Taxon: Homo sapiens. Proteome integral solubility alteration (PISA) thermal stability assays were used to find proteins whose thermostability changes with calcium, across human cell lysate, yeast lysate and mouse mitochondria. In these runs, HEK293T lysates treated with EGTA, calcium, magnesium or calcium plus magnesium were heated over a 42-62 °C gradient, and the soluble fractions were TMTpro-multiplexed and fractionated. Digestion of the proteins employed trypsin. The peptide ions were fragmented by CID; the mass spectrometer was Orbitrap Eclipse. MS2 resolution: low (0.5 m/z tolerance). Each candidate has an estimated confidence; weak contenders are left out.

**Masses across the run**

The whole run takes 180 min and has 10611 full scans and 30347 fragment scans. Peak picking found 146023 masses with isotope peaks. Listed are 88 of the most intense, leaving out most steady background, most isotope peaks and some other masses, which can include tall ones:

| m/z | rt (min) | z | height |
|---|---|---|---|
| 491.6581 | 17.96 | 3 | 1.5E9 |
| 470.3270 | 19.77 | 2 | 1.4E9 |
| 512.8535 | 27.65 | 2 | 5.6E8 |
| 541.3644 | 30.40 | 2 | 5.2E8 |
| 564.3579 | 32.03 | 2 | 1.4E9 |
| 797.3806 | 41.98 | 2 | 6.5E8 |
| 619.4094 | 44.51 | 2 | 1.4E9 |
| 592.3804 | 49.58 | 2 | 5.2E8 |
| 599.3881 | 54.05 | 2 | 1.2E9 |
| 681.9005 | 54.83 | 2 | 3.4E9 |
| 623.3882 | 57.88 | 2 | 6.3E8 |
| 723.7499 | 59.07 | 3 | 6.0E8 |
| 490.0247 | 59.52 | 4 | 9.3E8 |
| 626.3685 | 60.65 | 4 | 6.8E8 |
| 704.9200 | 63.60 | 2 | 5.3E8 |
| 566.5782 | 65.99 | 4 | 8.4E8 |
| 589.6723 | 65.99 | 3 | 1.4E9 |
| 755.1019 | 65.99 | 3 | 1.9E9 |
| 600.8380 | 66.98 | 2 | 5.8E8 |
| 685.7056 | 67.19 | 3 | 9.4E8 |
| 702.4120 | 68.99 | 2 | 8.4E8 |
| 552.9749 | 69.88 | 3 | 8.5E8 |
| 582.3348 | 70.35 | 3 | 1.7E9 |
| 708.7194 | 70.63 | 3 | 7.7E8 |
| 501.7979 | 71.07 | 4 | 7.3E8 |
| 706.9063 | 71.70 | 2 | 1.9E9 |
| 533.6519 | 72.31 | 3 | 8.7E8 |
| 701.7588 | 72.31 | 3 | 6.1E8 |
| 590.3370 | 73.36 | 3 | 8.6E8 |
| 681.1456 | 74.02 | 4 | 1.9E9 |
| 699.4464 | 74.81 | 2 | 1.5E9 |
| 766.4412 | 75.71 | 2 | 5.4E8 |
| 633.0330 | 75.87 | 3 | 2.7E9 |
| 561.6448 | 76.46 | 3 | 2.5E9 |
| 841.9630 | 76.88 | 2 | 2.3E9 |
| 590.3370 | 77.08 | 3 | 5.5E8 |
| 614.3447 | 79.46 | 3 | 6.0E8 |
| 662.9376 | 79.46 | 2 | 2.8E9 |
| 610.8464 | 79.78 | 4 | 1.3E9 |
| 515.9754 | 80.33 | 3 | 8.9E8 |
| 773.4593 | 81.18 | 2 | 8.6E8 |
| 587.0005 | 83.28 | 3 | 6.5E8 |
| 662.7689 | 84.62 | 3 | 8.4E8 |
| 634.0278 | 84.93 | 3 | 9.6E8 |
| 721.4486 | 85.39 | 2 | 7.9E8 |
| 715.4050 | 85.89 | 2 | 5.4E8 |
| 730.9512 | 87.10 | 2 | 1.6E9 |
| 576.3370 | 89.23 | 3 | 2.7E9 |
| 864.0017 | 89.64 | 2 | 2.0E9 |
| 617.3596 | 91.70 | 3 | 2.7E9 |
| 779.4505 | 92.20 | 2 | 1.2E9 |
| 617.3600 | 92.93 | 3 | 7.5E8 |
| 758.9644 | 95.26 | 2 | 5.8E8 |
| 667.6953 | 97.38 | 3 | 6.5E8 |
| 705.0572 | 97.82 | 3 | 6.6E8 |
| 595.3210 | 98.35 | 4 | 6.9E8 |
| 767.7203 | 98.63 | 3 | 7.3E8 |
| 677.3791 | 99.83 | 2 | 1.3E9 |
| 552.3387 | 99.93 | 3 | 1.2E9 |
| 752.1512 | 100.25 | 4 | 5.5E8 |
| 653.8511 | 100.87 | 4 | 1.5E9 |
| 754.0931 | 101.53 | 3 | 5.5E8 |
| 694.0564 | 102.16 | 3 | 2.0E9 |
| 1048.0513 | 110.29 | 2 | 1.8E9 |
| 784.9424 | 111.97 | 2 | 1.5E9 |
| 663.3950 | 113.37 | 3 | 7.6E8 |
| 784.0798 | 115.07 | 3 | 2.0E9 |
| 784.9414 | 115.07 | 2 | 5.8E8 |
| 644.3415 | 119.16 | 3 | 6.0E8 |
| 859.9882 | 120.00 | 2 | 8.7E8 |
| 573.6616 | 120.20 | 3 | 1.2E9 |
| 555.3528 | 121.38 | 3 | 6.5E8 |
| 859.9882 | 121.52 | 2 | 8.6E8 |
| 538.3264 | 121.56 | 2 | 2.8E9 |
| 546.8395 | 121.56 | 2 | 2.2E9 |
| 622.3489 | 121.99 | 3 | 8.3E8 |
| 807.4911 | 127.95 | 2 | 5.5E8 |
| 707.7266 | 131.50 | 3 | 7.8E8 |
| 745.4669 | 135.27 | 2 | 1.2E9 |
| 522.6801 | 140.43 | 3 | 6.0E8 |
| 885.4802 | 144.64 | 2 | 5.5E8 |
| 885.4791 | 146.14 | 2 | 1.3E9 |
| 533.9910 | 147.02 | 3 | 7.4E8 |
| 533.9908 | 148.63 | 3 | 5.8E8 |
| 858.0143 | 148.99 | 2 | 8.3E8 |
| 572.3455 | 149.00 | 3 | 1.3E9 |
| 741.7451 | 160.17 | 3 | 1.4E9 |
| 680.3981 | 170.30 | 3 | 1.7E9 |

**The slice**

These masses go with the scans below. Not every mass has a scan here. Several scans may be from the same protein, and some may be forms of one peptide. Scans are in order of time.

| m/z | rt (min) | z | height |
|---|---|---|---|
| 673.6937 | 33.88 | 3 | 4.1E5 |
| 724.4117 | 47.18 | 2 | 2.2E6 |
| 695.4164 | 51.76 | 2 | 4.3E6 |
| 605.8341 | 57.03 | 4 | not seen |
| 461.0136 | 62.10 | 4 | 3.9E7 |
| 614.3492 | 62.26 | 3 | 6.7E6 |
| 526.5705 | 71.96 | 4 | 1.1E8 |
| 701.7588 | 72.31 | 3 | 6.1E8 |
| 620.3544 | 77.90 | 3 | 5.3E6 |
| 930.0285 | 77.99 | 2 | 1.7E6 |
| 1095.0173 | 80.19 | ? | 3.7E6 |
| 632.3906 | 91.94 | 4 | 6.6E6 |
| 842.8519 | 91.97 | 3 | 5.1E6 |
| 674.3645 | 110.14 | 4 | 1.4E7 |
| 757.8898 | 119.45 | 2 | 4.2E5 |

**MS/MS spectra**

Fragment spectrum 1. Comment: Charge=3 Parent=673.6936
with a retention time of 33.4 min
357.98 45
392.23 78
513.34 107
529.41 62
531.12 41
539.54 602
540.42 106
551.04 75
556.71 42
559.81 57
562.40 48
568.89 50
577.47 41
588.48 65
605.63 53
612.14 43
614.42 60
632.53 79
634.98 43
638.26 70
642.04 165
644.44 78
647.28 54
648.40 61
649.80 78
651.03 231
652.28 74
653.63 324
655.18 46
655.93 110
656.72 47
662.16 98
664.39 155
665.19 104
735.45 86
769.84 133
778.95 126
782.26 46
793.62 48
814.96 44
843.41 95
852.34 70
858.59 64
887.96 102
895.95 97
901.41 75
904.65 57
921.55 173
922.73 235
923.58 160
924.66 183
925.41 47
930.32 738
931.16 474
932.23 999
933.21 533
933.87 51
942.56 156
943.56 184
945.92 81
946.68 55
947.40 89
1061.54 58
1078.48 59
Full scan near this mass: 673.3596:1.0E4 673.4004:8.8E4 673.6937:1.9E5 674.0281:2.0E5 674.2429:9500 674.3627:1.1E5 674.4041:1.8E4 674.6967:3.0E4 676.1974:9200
Putative peptide: [+304.2071]-SHQGLDRQELSFAAR
Confidence: firm
Lower-ranked matches: none found
From: Fatty acid synthase (FASN, P49327)
Fragment assignments: 392.23 [b1]; 529.41 [b2]; 539.54 [y9^2+]; 653.63 [y11^2+]; 664.39 [y6]; 793.62 [y7]; 887.96 [b13^2+]; 921.55 [y8]; 924.66 [b6-H2O]; 942.56 [b6]

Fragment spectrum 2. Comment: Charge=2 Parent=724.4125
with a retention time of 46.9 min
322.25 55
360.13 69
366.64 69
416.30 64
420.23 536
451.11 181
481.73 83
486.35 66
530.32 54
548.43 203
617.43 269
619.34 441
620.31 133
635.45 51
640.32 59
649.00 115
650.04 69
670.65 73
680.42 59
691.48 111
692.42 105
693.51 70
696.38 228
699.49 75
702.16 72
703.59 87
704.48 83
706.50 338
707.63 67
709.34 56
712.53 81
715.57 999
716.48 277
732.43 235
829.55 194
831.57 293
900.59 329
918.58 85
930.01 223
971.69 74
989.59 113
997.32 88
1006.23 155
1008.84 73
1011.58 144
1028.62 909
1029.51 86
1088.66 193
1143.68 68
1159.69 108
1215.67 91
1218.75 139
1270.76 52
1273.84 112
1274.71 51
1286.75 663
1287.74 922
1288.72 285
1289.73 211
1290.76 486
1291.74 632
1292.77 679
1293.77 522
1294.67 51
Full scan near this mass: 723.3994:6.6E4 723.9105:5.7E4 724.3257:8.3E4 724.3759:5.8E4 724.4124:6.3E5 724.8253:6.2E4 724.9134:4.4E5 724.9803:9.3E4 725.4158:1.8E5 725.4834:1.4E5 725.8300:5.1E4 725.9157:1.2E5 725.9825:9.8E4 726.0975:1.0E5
Putative peptide: [+304.2071]-DQAIVSAVANR
Confidence: firm
Lower-ranked matches: none found
From: DNA-directed RNA polymerase III subunit RPC3 (POLR3C, Q9BUI4)
Fragment assignments: 360.13 [y3]; 420.23 [b1]; 451.11 [y9^2+]; 548.43 [b2]; 617.43 [y6]; 619.34 [b3]; 620.31 [b3 iso1]; 699.49 [y7-NH3]; 715.57 [prec-H2O^2+]; 716.48 [y7]; 732.43 [b4]; 829.55 [y8]; 831.57 [b5]; 900.59 [y9]; 918.58 [b6]; 971.69 [b7-H2O]; 989.59 [b7]; 1011.58 [y10-NH3]; 1028.62 [y10]; 1029.51 [y10 iso1]; 1088.66 [b8]; 1159.69 [b9]; 1273.84 [b10]; 1274.71 [b10 iso1]

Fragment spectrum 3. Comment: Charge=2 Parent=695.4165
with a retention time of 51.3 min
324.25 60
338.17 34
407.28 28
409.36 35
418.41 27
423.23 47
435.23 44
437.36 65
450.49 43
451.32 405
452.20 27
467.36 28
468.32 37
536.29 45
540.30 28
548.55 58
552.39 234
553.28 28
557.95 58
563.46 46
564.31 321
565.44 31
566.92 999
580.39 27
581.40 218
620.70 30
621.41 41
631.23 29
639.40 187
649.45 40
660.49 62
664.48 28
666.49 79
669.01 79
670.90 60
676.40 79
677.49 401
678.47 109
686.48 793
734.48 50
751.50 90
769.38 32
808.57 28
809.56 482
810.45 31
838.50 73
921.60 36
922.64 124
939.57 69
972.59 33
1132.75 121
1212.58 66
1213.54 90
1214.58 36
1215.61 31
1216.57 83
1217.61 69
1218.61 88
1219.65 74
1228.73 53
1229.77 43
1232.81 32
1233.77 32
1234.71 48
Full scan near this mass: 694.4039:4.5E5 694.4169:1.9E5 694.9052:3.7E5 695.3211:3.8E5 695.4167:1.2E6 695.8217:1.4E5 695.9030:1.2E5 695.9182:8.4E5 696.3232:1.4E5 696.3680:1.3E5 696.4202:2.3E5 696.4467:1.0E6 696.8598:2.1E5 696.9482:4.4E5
Putative peptide: QEPLLIGSTK[+304.2071]
Confidence: firm
Lower-ranked matches: none found
From: Fatty acid synthase (FASN, P49327)
Fragment assignments: 338.17 [b3-NH3]; 451.32 [y1]; 452.20 [y1 iso1]; 468.32 [b4]; 552.39 [y2]; 553.28 [y2 iso1]; 563.46 [b5-H2O]; 564.31 [b5-NH3]; 565.44 [b5-NH3 iso1]; 566.92 [y8^2+]; 581.40 [b5]; 621.41 [y3-H2O]; 639.40 [y3]; 666.49 [a6]; 676.40 [b6-H2O]; 677.49 [b6-NH3]; 686.48 [prec-H2O^2+]; 734.48 [b7-NH3]; 751.50 [b7]; 809.56 [y5]; 810.45 [y5 iso1]; 838.50 [b8]; 921.60 [b9-H2O]; 922.64 [y6]; 939.57 [b9]; 1132.75 [y8]

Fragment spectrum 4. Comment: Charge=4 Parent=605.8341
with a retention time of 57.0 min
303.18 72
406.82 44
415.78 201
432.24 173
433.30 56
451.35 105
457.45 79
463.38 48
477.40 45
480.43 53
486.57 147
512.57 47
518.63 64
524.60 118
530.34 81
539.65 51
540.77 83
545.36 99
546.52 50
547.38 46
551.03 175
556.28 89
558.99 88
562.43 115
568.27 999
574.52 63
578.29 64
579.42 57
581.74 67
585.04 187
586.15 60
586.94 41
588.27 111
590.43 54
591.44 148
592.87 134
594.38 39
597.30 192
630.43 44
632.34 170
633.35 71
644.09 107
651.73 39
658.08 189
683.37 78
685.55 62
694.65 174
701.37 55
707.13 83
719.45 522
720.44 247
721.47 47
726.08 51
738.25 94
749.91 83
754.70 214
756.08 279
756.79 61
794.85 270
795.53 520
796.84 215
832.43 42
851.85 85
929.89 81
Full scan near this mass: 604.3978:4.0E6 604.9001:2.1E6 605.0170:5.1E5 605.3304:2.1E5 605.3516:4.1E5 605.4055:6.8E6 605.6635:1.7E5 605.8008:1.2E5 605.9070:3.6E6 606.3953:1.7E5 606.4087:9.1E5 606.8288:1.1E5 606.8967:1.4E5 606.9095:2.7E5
Putative peptide: [+304.2071]-RQGVQVQVSTSNISSLEGAR
Confidence: firm
Lower-ranked matches: none found
From: Fatty acid synthase (FASN, P49327)
Fragment assignments: 303.18 [y3]; 432.24 [y4]; 545.36 [y5]; 551.03 [b7^2+]; 568.27 [y11^2+]; 632.34 [y6]; 633.35 [y6 iso1]; 644.09 [b9^2+]; 694.65 [b10^2+]; 701.37 [y7-H2O]; 719.45 [y7]; 720.44 [y7 iso1]; 738.25 [b11^2+]; 794.85 [b12^2+]; 832.43 [y8]; 851.85 [b13^2+]

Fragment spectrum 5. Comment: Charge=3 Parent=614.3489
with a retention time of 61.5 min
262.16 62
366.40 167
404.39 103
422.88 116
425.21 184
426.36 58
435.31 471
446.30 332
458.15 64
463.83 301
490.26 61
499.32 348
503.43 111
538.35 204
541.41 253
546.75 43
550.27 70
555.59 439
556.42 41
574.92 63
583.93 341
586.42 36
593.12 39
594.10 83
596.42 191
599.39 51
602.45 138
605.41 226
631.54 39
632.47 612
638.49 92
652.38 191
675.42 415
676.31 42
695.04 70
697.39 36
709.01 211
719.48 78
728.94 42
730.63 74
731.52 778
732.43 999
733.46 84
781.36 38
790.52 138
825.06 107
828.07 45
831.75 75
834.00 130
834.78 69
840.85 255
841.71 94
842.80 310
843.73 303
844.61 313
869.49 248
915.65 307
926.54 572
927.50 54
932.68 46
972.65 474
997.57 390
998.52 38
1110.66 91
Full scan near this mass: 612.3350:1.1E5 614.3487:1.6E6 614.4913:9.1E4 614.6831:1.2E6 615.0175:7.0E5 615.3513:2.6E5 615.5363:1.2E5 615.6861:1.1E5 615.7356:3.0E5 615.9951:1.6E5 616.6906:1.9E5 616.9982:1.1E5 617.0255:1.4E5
Putative peptide: [+304.2071]-VVEVLAGHGHLYSR
Confidence: firm
Lower-ranked matches: none found
From: Fatty acid synthase (FASN, P49327)
Fragment assignments: 262.16 [y2]; 366.40 [b4^2+]; 404.39 [b1]; 422.88 [b5^2+]; 425.21 [y3]; 435.31 [y7^2+]; 463.83 [y8^2+]; 490.26 [y9-H2O^2+]; 499.32 [y9^2+]; 503.43 [b2]; 538.35 [y4]; 555.59 [b8^2+]; 574.92 [b9-H2O^2+]; 583.93 [b9^2+]; 596.42 [y11-H2O^2+]; 605.41 [y11^2+]; 632.47 [b3]; 652.38 [b10^2+]; 675.42 [y5]; 676.31 [y5 iso1]; 709.01 [b11^2+]; 719.48 [y13^2+]; 731.52 [b4]; 732.43 [y6]; 733.46 [y6 iso1]; 790.52 [b12^2+]; 825.06 [b13-H2O^2+]; 834.00 [b13^2+]; 844.61 [b5]; 869.49 [y7]; 915.65 [b6]; 926.54 [y8]; 927.50 [y8 iso1]; 972.65 [b7]; 997.57 [y9]; 998.52 [y9 iso1]; 1110.66 [y10]

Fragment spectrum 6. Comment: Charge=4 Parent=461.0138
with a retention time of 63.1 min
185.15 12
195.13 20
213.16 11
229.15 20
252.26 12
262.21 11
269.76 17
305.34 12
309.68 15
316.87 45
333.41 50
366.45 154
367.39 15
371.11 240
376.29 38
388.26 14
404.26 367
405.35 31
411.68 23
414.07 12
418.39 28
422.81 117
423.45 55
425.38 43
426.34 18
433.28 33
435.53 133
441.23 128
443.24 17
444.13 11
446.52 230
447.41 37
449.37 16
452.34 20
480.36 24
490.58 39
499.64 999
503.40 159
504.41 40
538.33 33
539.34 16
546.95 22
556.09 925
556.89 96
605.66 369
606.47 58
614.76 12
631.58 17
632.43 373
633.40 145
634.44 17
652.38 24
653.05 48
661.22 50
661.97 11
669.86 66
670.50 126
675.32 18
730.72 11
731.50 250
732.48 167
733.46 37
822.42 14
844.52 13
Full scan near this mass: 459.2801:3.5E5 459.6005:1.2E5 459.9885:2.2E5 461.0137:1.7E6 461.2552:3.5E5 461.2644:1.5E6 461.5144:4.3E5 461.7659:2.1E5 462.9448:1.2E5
The same neutral mass as scan 5, in a different charge state, but 2 min later. Shared peaks include scan 5's b4, b4^2+, b5^2+, b10^2+, y3, y4, y9^2+ and y11^2+.
Putative peptide: [+304.2071]-VVEVLAGHGHLYSR
Confidence: firm
Lower-ranked matches: none found
From: Fatty acid synthase (FASN, P49327)
Fragment assignments: 366.45 [b4^2+]; 371.11 [y10^3+]; 376.29 [a1]; 404.26 [b1 or y11^3+]; 422.81 [b5^2+]; 425.38 [y3]; 435.53 [y7^2+ or b10^3+]; 441.23 [y12-H2O^3+ or y12-NH3^3+]; 499.64 [y9^2+]; 503.40 [b2]; 504.41 [b2 iso1]; 538.33 [y4]; 556.09 [y10^2+]; 605.66 [y11^2+]; 632.43 [b3]; 633.40 [b3 iso1]; 652.38 [b10^2+]; 669.86 [y12^2+]; 731.50 [b4]

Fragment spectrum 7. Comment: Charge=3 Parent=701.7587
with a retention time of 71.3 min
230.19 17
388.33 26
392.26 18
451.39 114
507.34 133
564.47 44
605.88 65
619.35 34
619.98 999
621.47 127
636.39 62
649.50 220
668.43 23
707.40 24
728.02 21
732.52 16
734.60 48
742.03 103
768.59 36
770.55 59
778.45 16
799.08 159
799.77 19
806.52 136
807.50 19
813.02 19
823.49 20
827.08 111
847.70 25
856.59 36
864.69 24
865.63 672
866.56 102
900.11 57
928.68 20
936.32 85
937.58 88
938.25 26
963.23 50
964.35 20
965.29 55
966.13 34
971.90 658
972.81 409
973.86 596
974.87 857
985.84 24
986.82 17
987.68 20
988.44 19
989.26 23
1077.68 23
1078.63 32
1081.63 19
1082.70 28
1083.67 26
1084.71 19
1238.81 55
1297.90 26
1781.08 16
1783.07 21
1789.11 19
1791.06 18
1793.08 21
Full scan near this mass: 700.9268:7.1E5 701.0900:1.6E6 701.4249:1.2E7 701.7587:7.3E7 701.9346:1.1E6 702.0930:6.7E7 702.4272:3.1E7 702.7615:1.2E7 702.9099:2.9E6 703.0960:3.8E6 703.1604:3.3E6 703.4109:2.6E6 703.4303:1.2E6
Putative peptide: [+304.2071]-SDEAVK[+304.2071]PFGLK[+304.2071]
Confidence: firm
Lower-ranked matches: none found
From: Fatty acid synthase (FASN, P49327)
Fragment assignments: 451.39 [y1]; 507.34 [b2]; 564.47 [y2]; 619.98 [b6^2+]; 621.47 [y3]; 636.39 [b3]; 649.50 [y6^2+]; 668.43 [b7^2+]; 707.40 [b4]; 734.60 [y8^2+]; 742.03 [b8^2+]; 768.59 [y4]; 770.55 [b9^2+]; 799.08 [y9^2+]; 806.52 [b5]; 807.50 [b5 iso1]; 827.08 [b10^2+]; 856.59 [y10^2+]; 865.63 [y5]; 866.56 [y5 iso1]; 1238.81 [b6]; 1297.90 [y6]

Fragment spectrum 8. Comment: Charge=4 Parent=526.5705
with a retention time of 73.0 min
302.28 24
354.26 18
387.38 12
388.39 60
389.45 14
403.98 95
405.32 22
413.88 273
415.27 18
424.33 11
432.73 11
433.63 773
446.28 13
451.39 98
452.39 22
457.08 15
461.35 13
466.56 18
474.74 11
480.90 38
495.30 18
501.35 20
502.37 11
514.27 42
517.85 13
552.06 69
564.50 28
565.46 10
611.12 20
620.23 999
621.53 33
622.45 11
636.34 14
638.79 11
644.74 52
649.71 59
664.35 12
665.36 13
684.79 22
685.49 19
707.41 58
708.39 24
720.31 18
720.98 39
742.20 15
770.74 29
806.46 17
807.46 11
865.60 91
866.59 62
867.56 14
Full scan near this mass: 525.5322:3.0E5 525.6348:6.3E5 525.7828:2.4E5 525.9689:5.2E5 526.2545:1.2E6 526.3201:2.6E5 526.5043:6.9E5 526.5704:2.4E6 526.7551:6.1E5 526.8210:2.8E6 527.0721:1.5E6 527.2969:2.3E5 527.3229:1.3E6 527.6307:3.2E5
The same neutral mass as scan 7, in a different charge state, but 2 min later. The peaks in common include scan 7's b4, b6^2+, b9^2+, y1, y2, y3, y5 and y6^2+.
Putative peptide: [+304.2071]-SDEAVK[+304.2071]PFGLK[+304.2071]
Confidence: firm
Lower-ranked matches: none found
From: Fatty acid synthase (FASN, P49327)
Fragment assignments: 403.98 [b5^2+]; 433.63 [y5^2+ or y6^3+]; 451.39 [y1]; 452.39 [y1 iso1]; 564.50 [y2]; 565.46 [y2 iso1]; 620.23 [b6^2+]; 621.53 [y3]; 622.45 [y3 iso1]; 649.71 [y6^2+]; 707.41 [b4]; 708.39 [b4 iso1]; 770.74 [b9^2+]; 865.60 [y5]; 866.59 [y5 iso1]

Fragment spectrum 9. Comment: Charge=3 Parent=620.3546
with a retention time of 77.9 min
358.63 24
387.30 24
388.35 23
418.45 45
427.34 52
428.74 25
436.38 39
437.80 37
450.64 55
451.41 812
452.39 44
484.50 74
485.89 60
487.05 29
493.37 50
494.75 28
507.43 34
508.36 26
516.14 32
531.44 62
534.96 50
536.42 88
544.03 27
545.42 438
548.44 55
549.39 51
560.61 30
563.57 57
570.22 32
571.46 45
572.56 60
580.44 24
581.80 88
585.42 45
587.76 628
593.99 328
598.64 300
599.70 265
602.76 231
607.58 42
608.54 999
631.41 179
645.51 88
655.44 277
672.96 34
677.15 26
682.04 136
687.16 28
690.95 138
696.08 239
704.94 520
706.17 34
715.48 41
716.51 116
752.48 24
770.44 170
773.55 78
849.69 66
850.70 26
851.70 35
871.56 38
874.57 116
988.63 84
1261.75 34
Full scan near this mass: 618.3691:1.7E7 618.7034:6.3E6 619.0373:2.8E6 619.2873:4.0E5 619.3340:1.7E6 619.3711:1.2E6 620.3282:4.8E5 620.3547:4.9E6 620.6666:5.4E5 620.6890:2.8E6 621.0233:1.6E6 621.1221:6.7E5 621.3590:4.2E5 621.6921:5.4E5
Putative peptide: [+304.2071]-ILNAGTNTDGFK[+304.2071]
Confidence: firm
Lower-ranked matches: none found
From: Fatty acid synthase (FASN, P49327)
Fragment assignments: 418.45 [b1]; 436.38 [y5^2+]; 437.80 [b6^2+]; 451.41 [y1]; 452.39 [y1 iso1]; 493.37 [y6^2+]; 531.44 [b2]; 536.42 [b8-H2O^2+]; 544.03 [y7^2+]; 545.42 [b8^2+]; 572.56 [y8^2+]; 580.44 [y2-H2O]; 593.99 [b9-H2O^2+]; 598.64 [y2]; 602.76 [b9^2+]; 631.41 [b10^2+]; 645.51 [b3]; 655.44 [y3]; 696.08 [b11-H2O^2+]; 704.94 [b11^2+]; 716.51 [b4]; 752.48 [y4-H2O]; 770.44 [y4]; 773.55 [b5]; 871.56 [y5]; 874.57 [b6]; 988.63 [b7]; 1261.75 [b10]

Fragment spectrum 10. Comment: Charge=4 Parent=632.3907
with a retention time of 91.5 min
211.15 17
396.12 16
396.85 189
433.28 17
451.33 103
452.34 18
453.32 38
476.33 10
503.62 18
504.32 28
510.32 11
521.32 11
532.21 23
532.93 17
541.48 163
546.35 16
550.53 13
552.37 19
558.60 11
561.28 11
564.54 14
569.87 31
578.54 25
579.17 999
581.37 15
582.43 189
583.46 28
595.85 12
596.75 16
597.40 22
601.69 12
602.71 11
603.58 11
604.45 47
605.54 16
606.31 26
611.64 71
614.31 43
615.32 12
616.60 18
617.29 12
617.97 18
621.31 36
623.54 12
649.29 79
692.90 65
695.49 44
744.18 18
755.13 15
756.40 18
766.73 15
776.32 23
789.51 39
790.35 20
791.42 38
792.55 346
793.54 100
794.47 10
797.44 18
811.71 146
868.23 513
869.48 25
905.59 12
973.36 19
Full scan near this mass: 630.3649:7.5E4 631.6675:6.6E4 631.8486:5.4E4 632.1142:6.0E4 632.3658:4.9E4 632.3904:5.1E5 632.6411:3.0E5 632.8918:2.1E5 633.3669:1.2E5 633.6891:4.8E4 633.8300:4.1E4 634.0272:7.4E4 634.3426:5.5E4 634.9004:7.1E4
Putative peptide: [+304.2071]-RGLK[+304.2071]PSC[+57.0215]TIIPLMK[+304.2071]
Confidence: firm
Lower-ranked matches: none found
From: Fatty acid synthase (FASN, P49327)
Fragment assignments: 396.85 [y4^2+]; 451.33 [y1]; 452.34 [y1 iso1]; 453.32 [y5^2+]; 541.48 [b9^3+]; 579.17 [b10^3+]; 582.43 [y2]; 583.46 [y2 iso1]; 695.49 [y3]; 792.55 [y4]; 793.54 [y4 iso1]; 811.71 [b9^2+]; 868.23 [b10^2+]

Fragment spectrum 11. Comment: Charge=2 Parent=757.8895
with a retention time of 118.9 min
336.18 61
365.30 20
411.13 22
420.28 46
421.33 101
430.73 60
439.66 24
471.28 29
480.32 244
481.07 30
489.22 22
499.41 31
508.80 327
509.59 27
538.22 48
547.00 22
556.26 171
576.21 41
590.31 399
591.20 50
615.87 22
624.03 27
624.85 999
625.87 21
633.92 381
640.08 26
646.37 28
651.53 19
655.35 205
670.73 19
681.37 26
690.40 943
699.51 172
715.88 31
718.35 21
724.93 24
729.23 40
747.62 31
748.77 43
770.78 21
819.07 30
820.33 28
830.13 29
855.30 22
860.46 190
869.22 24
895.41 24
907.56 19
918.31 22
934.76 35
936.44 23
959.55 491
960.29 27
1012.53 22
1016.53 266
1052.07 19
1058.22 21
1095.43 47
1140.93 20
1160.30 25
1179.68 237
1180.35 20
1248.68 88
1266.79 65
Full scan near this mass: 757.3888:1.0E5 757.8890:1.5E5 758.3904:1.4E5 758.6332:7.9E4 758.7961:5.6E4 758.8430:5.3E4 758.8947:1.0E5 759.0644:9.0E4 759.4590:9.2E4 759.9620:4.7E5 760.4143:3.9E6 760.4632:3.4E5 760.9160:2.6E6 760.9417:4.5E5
Putative peptide: [+304.2071]-DPETLVGYSMV
Confidence: firm
Lower-ranked matches: none found
From: Fatty acid synthase (FASN, P49327)
Fragment assignments: 336.18 [y3]; 420.28 [b1]; 489.22 [a2]; 538.22 [y5-H2O]; 556.26 [y5]; 646.37 [b3]; 655.35 [y6]; 860.46 [b5]; 959.55 [b6]; 1016.53 [b7]; 1179.68 [b8]; 1248.68 [b9-H2O]; 1266.79 [b9]

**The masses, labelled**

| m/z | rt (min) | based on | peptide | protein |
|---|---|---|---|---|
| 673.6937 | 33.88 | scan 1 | [+304.2071]-SHQGLDRQELSFAAR | FASN |
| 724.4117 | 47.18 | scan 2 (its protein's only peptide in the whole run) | [+304.2071]-DQAIVSAVANR | POLR3C (rests on one peptide) |
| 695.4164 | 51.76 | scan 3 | QEPLLIGSTK[+304.2071] | FASN |
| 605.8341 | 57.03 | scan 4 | [+304.2071]-RQGVQVQVSTSNISSLEGAR | FASN |
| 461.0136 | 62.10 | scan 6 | [+304.2071]-VVEVLAGHGHLYSR | FASN |
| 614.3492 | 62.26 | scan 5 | [+304.2071]-VVEVLAGHGHLYSR | FASN |
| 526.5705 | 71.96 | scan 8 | [+304.2071]-SDEAVK[+304.2071]PFGLK[+304.2071] | FASN |
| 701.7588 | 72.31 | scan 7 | [+304.2071]-SDEAVK[+304.2071]PFGLK[+304.2071] | FASN |
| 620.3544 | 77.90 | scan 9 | [+304.2071]-ILNAGTNTDGFK[+304.2071] | FASN |
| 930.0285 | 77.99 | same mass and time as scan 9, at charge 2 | [+304.2071]-ILNAGTNTDGFK[+304.2071] | FASN |
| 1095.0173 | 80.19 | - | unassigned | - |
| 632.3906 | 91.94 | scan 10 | [+304.2071]-RGLK[+304.2071]PSC[+57.0215]TIIPLMK[+304.2071] | FASN |
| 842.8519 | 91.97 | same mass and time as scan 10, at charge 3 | [+304.2071]-RGLK[+304.2071]PSC[+57.0215]TIIPLMK[+304.2071] | FASN |
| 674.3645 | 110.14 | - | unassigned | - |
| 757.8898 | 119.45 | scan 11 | [+304.2071]-DPETLVGYSMV | FASN |

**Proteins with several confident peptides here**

- Scans 1, 3, 4, 5, 6, 7, 8, 9, 10 and 11: 8 peptides of Fatty acid synthase (FASN, P49327). These scans cover residues 123-133, 246-257, 317-326, 523-533, 773-786, 1242-1255, 1934-1953 and 2407-2421 of its 2511 residues.